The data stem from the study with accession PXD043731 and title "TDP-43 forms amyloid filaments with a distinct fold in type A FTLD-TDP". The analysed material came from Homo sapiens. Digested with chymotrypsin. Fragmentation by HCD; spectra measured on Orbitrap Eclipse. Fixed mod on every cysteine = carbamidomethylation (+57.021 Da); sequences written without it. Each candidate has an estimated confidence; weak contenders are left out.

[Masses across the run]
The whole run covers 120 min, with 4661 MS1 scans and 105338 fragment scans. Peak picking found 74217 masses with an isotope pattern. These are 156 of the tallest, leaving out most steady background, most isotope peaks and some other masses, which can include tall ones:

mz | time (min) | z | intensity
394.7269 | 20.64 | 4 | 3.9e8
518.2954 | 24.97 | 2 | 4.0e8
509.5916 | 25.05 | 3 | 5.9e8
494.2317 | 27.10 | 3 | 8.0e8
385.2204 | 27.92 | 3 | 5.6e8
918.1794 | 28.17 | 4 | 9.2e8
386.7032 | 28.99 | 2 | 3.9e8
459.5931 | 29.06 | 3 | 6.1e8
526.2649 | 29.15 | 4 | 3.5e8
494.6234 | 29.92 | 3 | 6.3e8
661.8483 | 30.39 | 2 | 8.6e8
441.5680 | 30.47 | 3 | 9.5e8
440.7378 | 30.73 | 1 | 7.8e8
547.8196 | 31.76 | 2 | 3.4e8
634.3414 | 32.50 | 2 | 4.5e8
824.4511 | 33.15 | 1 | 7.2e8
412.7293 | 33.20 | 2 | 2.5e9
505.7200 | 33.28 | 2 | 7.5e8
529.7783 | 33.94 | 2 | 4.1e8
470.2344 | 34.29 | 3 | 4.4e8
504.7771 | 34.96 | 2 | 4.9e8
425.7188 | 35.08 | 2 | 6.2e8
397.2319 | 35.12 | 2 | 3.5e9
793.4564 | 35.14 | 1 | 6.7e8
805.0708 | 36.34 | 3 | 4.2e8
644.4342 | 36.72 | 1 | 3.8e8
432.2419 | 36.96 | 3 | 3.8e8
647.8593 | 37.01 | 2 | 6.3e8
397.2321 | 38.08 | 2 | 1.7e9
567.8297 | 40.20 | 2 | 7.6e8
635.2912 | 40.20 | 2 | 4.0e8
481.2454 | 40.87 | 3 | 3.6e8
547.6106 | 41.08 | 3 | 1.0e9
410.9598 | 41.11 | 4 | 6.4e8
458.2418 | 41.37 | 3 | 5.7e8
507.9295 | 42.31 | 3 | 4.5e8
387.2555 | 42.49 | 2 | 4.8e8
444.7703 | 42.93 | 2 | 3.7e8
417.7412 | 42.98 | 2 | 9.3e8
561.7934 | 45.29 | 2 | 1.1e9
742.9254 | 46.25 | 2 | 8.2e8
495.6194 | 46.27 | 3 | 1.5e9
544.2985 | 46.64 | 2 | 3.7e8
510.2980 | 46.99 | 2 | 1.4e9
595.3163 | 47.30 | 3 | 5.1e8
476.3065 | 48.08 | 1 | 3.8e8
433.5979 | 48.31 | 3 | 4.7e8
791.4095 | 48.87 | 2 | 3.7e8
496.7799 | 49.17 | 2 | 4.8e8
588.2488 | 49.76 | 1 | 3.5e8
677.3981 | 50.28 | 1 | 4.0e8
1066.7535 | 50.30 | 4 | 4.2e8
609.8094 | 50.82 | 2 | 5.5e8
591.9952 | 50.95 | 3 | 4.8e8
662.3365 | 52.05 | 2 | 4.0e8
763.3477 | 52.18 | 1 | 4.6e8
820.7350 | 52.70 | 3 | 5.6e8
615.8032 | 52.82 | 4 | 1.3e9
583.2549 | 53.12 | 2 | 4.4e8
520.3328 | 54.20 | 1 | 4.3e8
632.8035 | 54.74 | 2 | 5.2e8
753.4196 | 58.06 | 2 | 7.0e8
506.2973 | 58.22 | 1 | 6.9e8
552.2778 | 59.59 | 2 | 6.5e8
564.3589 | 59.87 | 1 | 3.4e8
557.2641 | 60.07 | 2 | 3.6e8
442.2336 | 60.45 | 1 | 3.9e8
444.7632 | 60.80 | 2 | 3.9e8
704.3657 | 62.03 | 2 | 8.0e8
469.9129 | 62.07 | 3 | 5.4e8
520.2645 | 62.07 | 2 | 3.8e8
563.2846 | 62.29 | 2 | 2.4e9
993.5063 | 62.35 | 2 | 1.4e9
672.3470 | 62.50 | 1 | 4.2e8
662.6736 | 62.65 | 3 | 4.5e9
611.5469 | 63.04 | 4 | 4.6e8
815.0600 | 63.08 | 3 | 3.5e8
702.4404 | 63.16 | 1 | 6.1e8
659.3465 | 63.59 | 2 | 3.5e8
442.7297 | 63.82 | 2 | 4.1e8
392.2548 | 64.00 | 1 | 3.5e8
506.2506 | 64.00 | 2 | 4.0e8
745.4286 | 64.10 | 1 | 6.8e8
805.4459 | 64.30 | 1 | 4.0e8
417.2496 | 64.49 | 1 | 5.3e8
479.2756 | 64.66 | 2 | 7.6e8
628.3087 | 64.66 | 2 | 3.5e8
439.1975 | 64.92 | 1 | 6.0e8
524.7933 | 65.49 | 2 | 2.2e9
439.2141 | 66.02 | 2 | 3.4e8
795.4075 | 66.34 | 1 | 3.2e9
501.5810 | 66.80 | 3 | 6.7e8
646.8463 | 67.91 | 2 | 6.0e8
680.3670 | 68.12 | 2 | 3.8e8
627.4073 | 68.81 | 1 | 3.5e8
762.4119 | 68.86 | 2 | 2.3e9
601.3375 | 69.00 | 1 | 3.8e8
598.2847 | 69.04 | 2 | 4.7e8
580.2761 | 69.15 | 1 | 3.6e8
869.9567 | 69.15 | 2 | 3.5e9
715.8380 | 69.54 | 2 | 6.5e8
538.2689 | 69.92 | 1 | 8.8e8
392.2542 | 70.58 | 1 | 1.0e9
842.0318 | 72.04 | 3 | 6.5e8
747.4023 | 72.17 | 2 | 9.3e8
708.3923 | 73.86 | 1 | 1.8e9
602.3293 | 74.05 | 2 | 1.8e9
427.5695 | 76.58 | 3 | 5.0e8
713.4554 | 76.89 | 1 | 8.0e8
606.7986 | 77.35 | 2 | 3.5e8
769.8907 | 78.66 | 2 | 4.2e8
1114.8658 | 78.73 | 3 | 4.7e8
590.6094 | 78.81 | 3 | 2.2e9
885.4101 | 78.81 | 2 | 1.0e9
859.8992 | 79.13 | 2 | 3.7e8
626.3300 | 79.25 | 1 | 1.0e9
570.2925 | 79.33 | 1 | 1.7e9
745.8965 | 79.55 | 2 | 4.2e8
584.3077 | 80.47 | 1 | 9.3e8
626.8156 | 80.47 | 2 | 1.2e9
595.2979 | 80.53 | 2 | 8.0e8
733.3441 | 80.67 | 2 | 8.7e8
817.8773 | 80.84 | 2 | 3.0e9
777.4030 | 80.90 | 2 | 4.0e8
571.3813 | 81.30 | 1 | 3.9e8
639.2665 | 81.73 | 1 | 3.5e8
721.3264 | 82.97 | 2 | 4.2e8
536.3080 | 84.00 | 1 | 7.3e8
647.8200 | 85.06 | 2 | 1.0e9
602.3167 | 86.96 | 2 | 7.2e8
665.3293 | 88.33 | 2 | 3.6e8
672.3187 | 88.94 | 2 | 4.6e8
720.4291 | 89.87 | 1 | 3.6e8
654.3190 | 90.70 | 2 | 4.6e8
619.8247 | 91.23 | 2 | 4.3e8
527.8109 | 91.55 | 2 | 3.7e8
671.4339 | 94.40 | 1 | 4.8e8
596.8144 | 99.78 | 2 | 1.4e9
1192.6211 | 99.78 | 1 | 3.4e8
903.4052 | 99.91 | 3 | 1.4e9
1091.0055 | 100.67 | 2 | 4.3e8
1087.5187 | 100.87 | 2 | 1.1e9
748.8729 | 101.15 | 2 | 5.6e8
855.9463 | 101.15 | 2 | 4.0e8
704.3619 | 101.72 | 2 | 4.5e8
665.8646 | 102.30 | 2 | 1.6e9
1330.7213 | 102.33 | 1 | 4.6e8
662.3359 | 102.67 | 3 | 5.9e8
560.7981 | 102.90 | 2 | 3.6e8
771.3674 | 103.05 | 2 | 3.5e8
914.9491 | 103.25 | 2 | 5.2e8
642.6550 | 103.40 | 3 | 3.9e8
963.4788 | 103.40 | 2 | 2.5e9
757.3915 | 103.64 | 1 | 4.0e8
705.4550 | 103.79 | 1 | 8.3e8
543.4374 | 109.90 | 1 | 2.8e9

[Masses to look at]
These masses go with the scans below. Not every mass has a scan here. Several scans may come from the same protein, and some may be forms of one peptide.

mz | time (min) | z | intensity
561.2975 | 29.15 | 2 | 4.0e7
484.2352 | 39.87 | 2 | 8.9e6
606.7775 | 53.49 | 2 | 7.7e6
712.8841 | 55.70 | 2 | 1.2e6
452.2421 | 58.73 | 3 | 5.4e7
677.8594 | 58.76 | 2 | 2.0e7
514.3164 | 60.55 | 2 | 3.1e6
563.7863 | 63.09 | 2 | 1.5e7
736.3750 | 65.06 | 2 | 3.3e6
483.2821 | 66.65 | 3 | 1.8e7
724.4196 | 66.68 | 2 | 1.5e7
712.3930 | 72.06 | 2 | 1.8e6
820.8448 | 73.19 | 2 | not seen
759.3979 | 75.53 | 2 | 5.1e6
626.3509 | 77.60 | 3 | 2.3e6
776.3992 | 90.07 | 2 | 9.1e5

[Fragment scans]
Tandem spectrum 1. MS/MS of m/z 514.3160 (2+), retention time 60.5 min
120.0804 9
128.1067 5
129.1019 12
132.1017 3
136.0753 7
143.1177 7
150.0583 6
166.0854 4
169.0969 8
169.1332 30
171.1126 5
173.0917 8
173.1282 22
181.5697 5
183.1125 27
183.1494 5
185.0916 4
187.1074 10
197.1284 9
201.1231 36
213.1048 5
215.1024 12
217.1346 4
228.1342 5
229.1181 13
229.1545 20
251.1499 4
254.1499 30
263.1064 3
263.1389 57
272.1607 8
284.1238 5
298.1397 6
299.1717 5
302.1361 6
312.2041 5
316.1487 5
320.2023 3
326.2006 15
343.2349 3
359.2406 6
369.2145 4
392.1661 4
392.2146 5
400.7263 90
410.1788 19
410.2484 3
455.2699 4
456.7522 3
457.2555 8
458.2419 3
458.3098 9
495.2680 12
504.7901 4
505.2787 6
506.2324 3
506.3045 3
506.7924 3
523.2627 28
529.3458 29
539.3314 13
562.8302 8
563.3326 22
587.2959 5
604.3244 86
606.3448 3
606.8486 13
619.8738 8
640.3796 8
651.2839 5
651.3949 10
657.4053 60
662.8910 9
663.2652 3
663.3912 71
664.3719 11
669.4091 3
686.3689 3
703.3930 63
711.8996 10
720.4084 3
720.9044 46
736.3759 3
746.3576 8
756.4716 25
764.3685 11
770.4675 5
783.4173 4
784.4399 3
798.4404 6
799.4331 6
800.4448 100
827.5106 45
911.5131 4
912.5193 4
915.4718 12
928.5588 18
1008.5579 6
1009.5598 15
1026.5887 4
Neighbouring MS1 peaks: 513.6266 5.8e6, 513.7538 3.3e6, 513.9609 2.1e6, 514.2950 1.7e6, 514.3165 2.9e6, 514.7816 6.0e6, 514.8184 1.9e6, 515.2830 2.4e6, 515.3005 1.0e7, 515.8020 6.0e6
Interpretation: VTAVQAVRAL (firm)
Fragment annotation:
- 132.10: y1
- 173.13: a2
- 183.11: b2-18
- 201.12: b2
- 254.15: b3-18
- 272.16: b3
- 299.17: internal AVQ
- 359.24: y3
- 455.27: internal QAVR
- 458.31: y4
- 529.35: y5
- 640.38: y6-17
- 657.41: y6
- 756.47: y7
- 827.51: y8
- 928.56: y9

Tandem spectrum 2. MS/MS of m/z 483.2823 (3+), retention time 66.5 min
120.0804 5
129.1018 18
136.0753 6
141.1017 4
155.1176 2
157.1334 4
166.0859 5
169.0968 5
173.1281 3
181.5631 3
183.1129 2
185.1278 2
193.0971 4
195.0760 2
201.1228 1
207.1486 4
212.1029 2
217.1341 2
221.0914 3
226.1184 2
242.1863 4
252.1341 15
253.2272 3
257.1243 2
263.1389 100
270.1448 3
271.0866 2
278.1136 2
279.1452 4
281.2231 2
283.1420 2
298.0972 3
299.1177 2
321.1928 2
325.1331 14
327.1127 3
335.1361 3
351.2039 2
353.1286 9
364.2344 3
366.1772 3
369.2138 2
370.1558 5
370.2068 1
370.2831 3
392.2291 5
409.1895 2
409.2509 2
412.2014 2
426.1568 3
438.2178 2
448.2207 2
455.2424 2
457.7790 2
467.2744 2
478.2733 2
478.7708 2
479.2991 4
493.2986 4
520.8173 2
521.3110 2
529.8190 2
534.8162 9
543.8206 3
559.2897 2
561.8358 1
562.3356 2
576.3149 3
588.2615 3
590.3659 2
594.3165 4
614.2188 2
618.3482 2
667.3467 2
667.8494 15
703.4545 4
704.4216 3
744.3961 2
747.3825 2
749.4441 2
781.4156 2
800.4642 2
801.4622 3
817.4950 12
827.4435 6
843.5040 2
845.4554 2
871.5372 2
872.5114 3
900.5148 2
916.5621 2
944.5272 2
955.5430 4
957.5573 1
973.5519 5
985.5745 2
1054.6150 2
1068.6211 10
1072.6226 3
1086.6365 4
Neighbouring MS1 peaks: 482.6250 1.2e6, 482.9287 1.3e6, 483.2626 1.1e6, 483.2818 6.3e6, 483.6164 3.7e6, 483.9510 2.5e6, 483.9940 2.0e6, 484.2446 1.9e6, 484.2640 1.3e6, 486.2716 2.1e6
Interpretation: IKKIGYNPATVPF (firm)
Fragment annotation:
- 120.08: imm. F
- 136.08: imm. Y
- 166.09: y1
- 242.19: b2
- 252.13: internal PAT-18
- 263.14: y2
- 270.14: internal PAT
- 283.14: internal NPA
- 335.14: internal GYN
- 369.21: internal PATV
- 370.28: b3
- 409.25: b7^2+
- 448.22: internal IGYN
- 457.78: b8^2+
- 493.30: b9^2+
- 534.82: b10-18^2+
- 543.82: b10^2+
- 703.45: b6
- 800.46: b7-17
- 817.50: b7
- 985.57: b9
- 1068.62: b10-18
- 1086.64: b10

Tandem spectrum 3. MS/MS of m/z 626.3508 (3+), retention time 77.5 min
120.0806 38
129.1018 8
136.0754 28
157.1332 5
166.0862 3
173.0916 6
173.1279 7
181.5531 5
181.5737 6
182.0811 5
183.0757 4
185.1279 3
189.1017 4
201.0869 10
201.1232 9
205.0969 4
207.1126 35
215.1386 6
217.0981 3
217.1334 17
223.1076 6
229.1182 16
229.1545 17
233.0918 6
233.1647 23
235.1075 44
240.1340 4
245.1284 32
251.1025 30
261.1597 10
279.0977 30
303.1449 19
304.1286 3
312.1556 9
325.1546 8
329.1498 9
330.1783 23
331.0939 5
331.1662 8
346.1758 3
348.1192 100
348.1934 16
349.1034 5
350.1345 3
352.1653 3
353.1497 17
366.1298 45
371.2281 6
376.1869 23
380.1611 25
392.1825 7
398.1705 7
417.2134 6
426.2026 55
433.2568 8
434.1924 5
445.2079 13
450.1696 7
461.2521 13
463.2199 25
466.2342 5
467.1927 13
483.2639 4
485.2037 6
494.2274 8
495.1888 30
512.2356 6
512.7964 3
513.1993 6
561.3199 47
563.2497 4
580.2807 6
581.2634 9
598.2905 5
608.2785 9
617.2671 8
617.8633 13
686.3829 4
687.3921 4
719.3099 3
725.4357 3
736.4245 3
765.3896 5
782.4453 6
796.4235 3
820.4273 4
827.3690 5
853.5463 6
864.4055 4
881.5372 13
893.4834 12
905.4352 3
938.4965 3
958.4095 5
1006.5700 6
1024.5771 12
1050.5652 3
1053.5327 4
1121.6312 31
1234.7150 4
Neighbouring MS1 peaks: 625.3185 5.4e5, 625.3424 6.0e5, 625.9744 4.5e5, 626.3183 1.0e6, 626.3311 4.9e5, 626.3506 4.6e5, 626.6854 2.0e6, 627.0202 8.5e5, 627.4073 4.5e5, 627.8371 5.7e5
Interpretation: EALDTILPPTRPTDKPL (good)
Fragment annotation:
- 173.09: a2
- 183.08: b2-18
- 201.09: b2
- 229.15: y2
- 512.24: b5-18
- 512.80: y9^2+
- 561.32: y10^2+
- 617.86: y11^2+
- 782.45: y14^2+
- 1006.57: y9-18
- 1024.58: y9
- 1121.63: y10
- 1234.72: y11

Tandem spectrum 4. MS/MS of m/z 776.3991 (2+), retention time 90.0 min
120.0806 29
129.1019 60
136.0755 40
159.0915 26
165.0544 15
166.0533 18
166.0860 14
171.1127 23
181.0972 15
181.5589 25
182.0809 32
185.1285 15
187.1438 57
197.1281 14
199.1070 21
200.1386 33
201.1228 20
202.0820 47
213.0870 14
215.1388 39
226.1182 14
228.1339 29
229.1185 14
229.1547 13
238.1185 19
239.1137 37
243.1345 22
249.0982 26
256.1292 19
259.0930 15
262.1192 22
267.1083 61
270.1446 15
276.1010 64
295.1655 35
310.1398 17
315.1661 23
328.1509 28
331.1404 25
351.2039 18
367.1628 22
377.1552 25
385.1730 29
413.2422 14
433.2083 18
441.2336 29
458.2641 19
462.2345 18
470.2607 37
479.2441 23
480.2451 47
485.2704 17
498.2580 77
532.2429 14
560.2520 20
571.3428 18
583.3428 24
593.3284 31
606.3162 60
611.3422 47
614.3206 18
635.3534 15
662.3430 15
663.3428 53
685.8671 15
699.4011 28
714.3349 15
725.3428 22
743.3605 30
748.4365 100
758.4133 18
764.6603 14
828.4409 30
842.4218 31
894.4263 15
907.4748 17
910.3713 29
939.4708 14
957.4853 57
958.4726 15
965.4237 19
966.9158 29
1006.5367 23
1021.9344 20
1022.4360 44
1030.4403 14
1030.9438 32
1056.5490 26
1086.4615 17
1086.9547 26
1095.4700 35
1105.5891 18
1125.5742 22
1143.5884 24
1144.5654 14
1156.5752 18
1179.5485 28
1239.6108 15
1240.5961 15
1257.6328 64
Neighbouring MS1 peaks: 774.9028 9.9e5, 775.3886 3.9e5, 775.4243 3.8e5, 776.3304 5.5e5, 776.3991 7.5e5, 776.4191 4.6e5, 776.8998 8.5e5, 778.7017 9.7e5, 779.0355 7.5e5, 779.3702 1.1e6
Interpretation: TIKDLQEEVSNLY (firm)
Fragment annotation:
- 136.08: imm. Y
- 182.08: y1
- 187.14: a2
- 197.13: b2-18
- 215.14: b2
- 295.17: y2
- 315.17: internal SNL
- 441.23: b4-17
- 458.26: b4
- 479.24: b8^2+
- 485.27: internal KDLQ
- 571.34: b5
- 685.87: b12^2+
- 699.40: b6
- 828.44: b7
- 939.47: b8-18
- 957.49: b8
- 1056.55: b9
- 1125.57: b10-18
- 1143.59: b10
- 1239.61: b11-18
- 1240.60: b11-17
- 1257.63: b11

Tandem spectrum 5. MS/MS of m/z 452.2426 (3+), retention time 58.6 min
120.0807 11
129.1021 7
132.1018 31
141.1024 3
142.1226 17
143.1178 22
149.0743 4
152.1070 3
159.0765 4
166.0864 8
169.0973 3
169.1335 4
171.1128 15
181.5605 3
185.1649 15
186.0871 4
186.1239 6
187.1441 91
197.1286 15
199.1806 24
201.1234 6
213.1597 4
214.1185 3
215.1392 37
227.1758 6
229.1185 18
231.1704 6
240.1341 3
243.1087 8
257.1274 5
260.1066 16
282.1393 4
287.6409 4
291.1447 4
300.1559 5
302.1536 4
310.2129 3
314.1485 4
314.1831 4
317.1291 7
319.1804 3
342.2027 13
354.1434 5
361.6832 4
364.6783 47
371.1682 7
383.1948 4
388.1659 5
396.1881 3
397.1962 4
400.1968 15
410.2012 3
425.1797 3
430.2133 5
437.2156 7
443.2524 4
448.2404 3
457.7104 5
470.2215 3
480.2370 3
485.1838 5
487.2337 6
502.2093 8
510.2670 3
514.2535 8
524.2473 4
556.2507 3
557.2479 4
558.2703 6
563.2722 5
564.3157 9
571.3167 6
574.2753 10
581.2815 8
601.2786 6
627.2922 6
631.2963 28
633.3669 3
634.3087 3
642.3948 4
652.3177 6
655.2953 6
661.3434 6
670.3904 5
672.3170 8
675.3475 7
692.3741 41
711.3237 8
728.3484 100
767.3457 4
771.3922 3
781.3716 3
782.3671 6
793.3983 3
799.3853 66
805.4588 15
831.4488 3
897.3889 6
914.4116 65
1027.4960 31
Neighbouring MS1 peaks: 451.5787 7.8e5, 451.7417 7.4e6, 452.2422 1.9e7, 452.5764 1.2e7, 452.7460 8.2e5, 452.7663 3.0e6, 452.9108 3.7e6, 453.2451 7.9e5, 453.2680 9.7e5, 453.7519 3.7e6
Interpretation: ITIIDAPGHRDF (firm)
Fragment annotation:
- 120.08: imm. F
- 141.10: internal AP-28
- 166.09: y1
- 169.10: internal AP
- 187.14: a2
- 197.13: b2-18
- 199.18: internal II-28
- 201.12: internal ID-28
- 215.14: b2
- 227.18: internal II
- 229.12: internal ID
- 287.64: y4^2+
- 300.16: internal IDA
- 310.21: b3-18
- 342.20: internal IID
- 364.68: y6^2+
- 400.20: y7^2+
- 437.22: y3
- 443.25: internal TIID
- 448.24: internal PGHR
- 457.71: y8^2+
- 514.25: y9^2+
- 557.25: y4-17
- 563.27: internal PGHRD
- 574.28: y4
- 631.30: y5
- 711.32: y6-17
- 728.35: y6
- 781.37: y7-18
- 782.37: y7-17
- 799.39: y7
- 897.39: y8-17
- 914.41: y8
- 1027.50: y9

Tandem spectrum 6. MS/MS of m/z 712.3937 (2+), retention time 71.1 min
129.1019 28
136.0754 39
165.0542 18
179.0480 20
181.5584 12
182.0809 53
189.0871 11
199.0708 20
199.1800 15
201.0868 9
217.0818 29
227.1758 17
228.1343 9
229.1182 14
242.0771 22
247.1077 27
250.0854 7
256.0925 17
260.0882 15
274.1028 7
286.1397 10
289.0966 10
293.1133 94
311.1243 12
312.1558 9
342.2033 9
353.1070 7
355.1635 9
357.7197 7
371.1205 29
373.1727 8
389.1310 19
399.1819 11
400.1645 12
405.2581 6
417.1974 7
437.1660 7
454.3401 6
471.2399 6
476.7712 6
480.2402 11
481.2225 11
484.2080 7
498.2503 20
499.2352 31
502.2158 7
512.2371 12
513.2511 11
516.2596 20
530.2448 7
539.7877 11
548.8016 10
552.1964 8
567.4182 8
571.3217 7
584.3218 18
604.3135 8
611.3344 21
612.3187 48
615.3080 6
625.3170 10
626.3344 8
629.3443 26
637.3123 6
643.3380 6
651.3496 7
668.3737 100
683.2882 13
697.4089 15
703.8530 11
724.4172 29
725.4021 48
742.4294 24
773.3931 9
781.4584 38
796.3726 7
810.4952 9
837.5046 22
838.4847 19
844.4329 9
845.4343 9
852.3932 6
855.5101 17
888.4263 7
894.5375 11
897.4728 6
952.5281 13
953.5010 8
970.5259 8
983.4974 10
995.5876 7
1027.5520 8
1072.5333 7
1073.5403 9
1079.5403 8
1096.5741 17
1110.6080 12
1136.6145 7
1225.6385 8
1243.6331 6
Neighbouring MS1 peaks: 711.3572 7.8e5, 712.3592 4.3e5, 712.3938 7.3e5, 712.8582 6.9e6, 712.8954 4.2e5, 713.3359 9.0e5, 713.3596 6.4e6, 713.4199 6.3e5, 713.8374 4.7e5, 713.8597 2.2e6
Relative to scan 3, this peptide measures about 453.26 Da lighter. The peaks in common include scan 3's b2. Moved by the same mass: that scan's y9 to 571.32 (y5 here), y10 to 668.37 (y6 here), y11 to 781.46 (y7 here).
Interpretation: EALDTILPPTRPT (good)
Fragment annotation:
- 201.09: b2
- 512.24: b5-18
- 530.24: b5
- 571.32: y5
- 625.32: b6-18
- 643.34: b6
- 651.35: y6-17
- 668.37: y6
- 781.46: y7
- 894.54: y8
- 995.59: y9
- 1110.61: y10

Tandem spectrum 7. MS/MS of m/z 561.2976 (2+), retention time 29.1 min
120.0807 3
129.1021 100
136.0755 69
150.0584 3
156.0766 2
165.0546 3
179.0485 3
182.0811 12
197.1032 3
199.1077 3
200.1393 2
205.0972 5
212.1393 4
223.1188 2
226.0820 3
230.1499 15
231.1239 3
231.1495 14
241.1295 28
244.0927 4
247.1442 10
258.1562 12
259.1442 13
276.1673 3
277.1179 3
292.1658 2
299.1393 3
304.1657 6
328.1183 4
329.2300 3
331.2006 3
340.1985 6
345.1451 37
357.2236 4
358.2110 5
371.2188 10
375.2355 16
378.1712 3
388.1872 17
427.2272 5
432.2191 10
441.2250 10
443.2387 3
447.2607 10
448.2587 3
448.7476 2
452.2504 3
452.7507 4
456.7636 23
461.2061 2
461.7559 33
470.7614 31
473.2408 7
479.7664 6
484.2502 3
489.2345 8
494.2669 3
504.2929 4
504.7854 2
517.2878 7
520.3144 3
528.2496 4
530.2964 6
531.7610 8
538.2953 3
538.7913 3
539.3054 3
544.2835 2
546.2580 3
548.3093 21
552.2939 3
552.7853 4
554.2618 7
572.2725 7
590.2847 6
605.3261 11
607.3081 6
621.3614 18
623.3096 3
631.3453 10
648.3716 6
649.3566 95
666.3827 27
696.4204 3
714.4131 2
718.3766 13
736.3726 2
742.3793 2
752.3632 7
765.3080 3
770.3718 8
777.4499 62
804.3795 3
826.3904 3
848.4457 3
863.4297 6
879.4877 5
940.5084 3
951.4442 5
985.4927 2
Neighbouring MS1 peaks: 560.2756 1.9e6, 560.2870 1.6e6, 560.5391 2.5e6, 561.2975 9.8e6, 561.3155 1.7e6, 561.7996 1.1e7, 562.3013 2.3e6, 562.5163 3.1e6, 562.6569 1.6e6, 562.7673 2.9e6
Interpretation: K(me3)FETTKYY (tentative)
Fragment annotation:
- 120.08: imm. F
- 136.08: imm. Y
- 182.08: y1
- 212.14: internal TK-18
- 230.15: internal TK
- 277.12: internal FE
- 292.17: internal KY
- 331.20: internal TTK
- 345.15: y2
- 447.26: b3
- 461.76: b7-18^2+
- 470.76: b7^2+
- 473.24: y3
- 520.31: a4
- 530.30: b4-18
- 548.31: b4
- 552.29: precursor-18^2+
- 552.79: precursor-17^2+
- 621.36: a5
- 631.35: b5-18
- 649.36: b5
- 777.45: b6
- 804.38: y6
- 940.51: b7
- 951.44: y7

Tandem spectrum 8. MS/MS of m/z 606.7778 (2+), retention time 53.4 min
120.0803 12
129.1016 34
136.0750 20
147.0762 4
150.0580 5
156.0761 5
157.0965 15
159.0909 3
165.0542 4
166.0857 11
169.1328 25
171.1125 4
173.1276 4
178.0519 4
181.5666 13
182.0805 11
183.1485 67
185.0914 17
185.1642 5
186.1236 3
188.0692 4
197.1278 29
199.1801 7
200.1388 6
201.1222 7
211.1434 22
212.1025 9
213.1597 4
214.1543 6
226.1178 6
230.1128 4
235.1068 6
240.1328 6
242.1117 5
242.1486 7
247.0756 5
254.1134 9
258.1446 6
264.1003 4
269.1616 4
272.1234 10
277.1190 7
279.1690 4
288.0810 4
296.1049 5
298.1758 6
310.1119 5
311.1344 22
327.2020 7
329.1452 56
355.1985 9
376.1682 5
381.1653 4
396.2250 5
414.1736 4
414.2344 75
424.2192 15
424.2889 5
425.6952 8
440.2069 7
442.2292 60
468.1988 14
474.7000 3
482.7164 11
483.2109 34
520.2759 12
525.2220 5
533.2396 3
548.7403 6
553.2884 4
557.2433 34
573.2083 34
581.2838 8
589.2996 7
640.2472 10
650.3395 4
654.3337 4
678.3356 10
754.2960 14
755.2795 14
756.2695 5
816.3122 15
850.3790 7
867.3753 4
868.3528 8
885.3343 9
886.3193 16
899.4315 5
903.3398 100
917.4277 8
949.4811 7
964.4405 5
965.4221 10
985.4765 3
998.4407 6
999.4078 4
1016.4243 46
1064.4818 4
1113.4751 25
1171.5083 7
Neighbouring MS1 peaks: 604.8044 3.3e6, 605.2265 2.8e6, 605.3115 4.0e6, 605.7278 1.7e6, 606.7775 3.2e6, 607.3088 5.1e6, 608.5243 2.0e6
Interpretation: VPISGWHGDNM (firm)
Fragment annotation:
- 150.06: y1
- 159.09: imm. W
- 169.13: a2
- 197.13: b2
- 240.13: internal ISG-18
- 247.08: y2-17
- 258.14: internal ISG
- 264.10: y2
- 298.18: internal PIS
- 310.11: internal HGD
- 355.20: internal PISG
- 381.17: internal GWH
- 468.20: internal SGWH
- 557.24: y10^2+
- 573.21: y5
- 678.34: internal PISGWH
- 816.31: y7
- 885.33: y8-18
- 886.32: y8-17
- 903.34: y8
- 1016.42: y9
- 1113.48: y10

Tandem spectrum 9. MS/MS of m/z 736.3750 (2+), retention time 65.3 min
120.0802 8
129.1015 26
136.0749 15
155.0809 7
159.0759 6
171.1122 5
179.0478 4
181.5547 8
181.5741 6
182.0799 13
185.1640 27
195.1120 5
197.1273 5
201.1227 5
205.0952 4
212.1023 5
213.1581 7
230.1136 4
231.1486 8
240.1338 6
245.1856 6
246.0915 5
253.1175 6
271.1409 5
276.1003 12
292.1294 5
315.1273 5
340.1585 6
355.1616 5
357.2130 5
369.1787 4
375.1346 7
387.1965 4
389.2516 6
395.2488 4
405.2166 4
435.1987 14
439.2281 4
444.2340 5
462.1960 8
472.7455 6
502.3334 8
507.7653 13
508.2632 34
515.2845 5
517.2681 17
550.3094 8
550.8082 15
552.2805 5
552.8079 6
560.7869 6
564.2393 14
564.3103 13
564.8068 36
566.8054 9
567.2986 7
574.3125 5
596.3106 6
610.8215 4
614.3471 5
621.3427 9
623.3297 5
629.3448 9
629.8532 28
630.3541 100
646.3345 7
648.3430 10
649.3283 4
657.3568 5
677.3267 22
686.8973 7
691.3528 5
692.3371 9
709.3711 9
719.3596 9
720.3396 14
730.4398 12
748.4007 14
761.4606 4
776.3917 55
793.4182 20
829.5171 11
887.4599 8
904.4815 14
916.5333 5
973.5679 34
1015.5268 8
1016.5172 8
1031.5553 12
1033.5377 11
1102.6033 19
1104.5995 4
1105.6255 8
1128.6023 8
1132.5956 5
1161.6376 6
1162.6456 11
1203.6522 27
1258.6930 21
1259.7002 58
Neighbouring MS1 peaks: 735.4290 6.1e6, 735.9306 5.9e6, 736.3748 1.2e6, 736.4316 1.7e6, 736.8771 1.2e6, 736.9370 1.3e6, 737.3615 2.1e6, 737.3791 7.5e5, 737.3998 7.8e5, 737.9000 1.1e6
Interpretation: RYDEIVKEVSAY (firm)
Fragment annotation:
- 136.07: imm. Y
- 182.08: y1
- 253.12: y2
- 357.21: internal VKE
- 435.20: b3
- 444.23: b7-17^2+
- 508.26: b8-18^2+
- 517.27: b8^2+
- 564.24: b4
- 566.81: b9^2+
- 649.33: y11-18^2+
- 677.33: b5
- 748.40: a6
- 776.39: b6
- 887.46: b7-17
- 904.48: b7
- 1015.53: b8-18
- 1016.52: b8-17
- 1033.54: b8
- 1104.60: a9
- 1132.60: b9

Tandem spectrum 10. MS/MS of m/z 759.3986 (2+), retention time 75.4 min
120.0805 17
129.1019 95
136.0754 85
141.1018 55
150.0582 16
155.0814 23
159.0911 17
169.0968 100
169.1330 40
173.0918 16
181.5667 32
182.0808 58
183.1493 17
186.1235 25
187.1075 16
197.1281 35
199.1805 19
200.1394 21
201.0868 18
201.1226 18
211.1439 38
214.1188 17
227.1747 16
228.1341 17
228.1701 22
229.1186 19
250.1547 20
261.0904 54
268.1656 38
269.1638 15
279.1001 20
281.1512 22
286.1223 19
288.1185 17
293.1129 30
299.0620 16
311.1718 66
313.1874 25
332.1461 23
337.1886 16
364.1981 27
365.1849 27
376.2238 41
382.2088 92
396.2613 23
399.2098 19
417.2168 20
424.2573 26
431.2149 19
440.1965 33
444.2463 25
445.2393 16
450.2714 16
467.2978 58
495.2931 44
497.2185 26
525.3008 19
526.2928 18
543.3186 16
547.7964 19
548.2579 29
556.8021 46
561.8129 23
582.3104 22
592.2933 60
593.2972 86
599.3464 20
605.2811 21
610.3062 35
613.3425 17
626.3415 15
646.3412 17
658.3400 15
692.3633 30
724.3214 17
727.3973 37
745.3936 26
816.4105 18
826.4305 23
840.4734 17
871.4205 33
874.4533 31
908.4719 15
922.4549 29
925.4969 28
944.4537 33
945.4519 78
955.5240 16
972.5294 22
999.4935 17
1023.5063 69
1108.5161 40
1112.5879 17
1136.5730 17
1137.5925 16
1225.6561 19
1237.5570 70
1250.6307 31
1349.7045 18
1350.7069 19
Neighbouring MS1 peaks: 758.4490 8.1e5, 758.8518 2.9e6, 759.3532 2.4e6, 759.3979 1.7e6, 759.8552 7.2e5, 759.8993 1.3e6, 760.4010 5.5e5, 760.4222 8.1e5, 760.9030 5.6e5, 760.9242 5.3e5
Interpretation: APVNITTEVKSVEM (firm)
Fragment annotation:
- 141.10: a2
- 150.06: y1
- 169.10: b2
- 250.15: b3-18
- 261.09: y2-18
- 268.17: b3
- 279.10: y2
- 311.17: internal PVN
- 332.15: internal TTE
- 364.20: b4-18
- 365.18: b4-17
- 382.21: b4
- 424.26: internal PVNI
- 431.21: internal TTEV
- 444.25: internal EVKS
- 467.30: a5
- 495.29: b5
- 525.30: internal PVNIT
- 561.81: b11-18^2+
- 593.30: y5
- 692.36: y6
- 826.43: b8
- 908.47: b9-17
- 922.45: y8
- 925.50: b9
- 1023.51: y9
- 1250.63: y11
- 1349.70: y12
- 1350.71: y12 isotope

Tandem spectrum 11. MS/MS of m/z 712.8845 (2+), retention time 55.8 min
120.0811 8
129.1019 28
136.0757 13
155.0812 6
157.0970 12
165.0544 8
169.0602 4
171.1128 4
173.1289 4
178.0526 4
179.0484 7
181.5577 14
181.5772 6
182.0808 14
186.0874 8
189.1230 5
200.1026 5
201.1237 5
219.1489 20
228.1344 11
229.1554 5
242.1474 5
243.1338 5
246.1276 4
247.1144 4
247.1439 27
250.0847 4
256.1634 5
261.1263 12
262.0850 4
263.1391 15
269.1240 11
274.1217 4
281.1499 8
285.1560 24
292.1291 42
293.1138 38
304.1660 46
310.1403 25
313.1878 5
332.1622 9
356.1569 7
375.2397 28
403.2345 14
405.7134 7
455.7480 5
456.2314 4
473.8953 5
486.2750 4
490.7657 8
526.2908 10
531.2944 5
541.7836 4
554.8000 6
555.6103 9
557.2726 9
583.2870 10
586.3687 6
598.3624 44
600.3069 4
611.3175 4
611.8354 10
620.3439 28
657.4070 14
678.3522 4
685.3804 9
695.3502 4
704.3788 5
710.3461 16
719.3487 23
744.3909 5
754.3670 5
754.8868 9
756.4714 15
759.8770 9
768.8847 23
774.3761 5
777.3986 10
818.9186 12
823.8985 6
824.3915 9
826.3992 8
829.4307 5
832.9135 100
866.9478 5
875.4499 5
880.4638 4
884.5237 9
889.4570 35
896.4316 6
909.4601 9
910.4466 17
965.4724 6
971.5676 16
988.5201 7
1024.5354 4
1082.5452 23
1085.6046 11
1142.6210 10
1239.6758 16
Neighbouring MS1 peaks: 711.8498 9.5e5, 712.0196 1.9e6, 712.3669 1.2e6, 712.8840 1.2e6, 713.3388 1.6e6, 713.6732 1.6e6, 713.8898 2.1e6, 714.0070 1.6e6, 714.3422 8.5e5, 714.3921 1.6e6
Interpretation: ANPGNSQVARVAAGL (good)
Fragment annotation:
- 169.06: b2-17
- 171.11: y2-18
- 186.09: b2
- 189.12: y2
- 242.15: y3-18
- 313.19: y4-18
- 586.37: y6
- 611.84: y13-17^2+
- 620.34: y13^2+
- 657.41: y7
- 704.38: precursor-17^2+
- 756.47: y8
- 884.52: y9
- 971.57: y10
- 1085.60: y11
- 1142.62: y12
- 1239.68: y13

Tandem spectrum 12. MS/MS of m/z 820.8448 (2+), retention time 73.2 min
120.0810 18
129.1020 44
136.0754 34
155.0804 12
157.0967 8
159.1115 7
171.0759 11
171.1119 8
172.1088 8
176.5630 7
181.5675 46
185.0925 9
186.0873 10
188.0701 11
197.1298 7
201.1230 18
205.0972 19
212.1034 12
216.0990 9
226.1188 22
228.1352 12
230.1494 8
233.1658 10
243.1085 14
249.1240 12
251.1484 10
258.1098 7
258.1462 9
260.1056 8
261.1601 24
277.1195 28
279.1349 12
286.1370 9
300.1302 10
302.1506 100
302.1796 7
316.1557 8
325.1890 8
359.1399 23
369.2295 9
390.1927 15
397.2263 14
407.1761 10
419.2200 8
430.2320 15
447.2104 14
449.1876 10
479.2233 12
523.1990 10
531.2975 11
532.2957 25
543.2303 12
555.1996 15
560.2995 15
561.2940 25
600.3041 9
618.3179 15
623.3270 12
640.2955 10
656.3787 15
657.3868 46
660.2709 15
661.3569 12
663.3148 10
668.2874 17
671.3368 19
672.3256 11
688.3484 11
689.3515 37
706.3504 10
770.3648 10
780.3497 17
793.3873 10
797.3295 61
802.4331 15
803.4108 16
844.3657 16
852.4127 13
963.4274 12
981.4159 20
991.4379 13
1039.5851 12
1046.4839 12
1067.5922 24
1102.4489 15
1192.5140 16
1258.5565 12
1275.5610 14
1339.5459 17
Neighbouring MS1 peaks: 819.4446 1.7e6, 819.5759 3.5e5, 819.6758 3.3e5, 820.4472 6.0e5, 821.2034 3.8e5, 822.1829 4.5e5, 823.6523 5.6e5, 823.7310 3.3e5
Interpretation: HGDNMLEPSPNM(ox)PW (firm)
Fragment annotation:
- 205.10: y1
- 302.15: y2
- 359.14: internal PNM(ox)
- 449.19: y3
- 555.20: b5
- 668.29: b6
- 797.33: b7
- 844.37: y7
- 981.42: b9
- 1192.51: b11
- 1339.55: b12

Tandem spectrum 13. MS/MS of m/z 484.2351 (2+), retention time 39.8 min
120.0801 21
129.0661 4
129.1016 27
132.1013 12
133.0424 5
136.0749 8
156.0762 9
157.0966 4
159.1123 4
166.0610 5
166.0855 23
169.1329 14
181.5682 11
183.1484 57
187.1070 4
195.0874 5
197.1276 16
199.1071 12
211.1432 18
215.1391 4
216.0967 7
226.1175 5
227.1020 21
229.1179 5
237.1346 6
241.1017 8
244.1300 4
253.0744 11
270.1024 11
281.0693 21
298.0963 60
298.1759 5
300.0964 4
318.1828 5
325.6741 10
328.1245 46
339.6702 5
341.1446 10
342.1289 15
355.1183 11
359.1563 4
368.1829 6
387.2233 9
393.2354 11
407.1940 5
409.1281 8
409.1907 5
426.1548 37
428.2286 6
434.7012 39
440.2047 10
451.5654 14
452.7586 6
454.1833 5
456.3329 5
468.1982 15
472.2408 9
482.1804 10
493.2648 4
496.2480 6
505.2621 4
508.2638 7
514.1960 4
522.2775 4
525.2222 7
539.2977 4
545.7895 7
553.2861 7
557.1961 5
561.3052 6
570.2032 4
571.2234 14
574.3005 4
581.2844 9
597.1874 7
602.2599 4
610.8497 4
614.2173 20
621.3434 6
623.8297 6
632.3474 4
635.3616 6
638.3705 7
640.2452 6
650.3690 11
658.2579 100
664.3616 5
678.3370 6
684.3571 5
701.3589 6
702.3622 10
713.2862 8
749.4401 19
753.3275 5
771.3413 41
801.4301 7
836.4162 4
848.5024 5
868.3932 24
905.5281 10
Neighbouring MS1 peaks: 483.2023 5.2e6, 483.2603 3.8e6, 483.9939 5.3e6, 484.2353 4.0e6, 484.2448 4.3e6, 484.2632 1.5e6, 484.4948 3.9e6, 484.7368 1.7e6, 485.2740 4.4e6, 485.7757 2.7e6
Against scan 8, the neutral mass is about 245.09 Da lighter. Recurring here: scan 8's b2. Shifted by that mass: that scan's y5 to 328.12 (y3 here), y7 to 571.22 (y5 here), y8 to 658.26 (y6 here), y9 to 771.34 (y7 here), y10 to 868.39 (y8 here).
Interpretation: VPISGWHGD (firm)
Fragment annotation:
- 169.13: a2
- 197.13: b2
- 298.18: internal PIS
- 328.12: y3
- 434.70: y8^2+
- 468.20: internal SGWH
- 514.20: y4
- 571.22: y5
- 640.25: y6-18
- 658.26: y6
- 678.34: internal PISGWH
- 753.33: y7-18
- 771.34: y7
- 868.39: y8

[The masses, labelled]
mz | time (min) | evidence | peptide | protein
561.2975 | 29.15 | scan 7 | K(me3)FETTKYY (uncertain) | EEF1A2, if the peptide is right
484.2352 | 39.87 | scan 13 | VPISGWHGD | EEF1A2
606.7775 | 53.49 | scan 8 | VPISGWHGDNM | EEF1A2
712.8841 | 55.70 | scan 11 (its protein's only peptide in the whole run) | ANPGNSQVARVAAGL | KPNB1 (rests on one peptide)
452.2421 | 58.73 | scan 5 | ITIIDAPGHRDF | EEF1A2
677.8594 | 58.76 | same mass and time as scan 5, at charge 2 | ITIIDAPGHRDF | EEF1A2
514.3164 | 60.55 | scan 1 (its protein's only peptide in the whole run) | VTAVQAVRAL | TRMU (rests on one peptide)
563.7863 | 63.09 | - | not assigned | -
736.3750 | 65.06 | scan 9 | RYDEIVKEVSAY | EEF1A2
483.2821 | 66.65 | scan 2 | IKKIGYNPATVPF | EEF1A2
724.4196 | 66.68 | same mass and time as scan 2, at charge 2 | IKKIGYNPATVPF | EEF1A2
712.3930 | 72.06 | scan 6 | EALDTILPPTRPT | EEF1A2
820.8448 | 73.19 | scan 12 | HGDNMLEPSPNM(ox)PW | EEF1A2
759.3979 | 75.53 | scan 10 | APVNITTEVKSVEM | EEF1A2
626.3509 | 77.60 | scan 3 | EALDTILPPTRPTDKPL | EEF1A2
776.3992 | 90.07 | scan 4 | TIKDLQEEVSNLY | UFL1

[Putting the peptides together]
- Scans 2, 3, 5, 6, 8, 9, 10, 12 and 13: 9 peptides of Elongation factor 1-alpha 2 (EEF1A2, Q05639). These scans cover residues 87-98, 166-210, 230-246 and 281-294 of its 463 residues. Scan 7 may belong here too.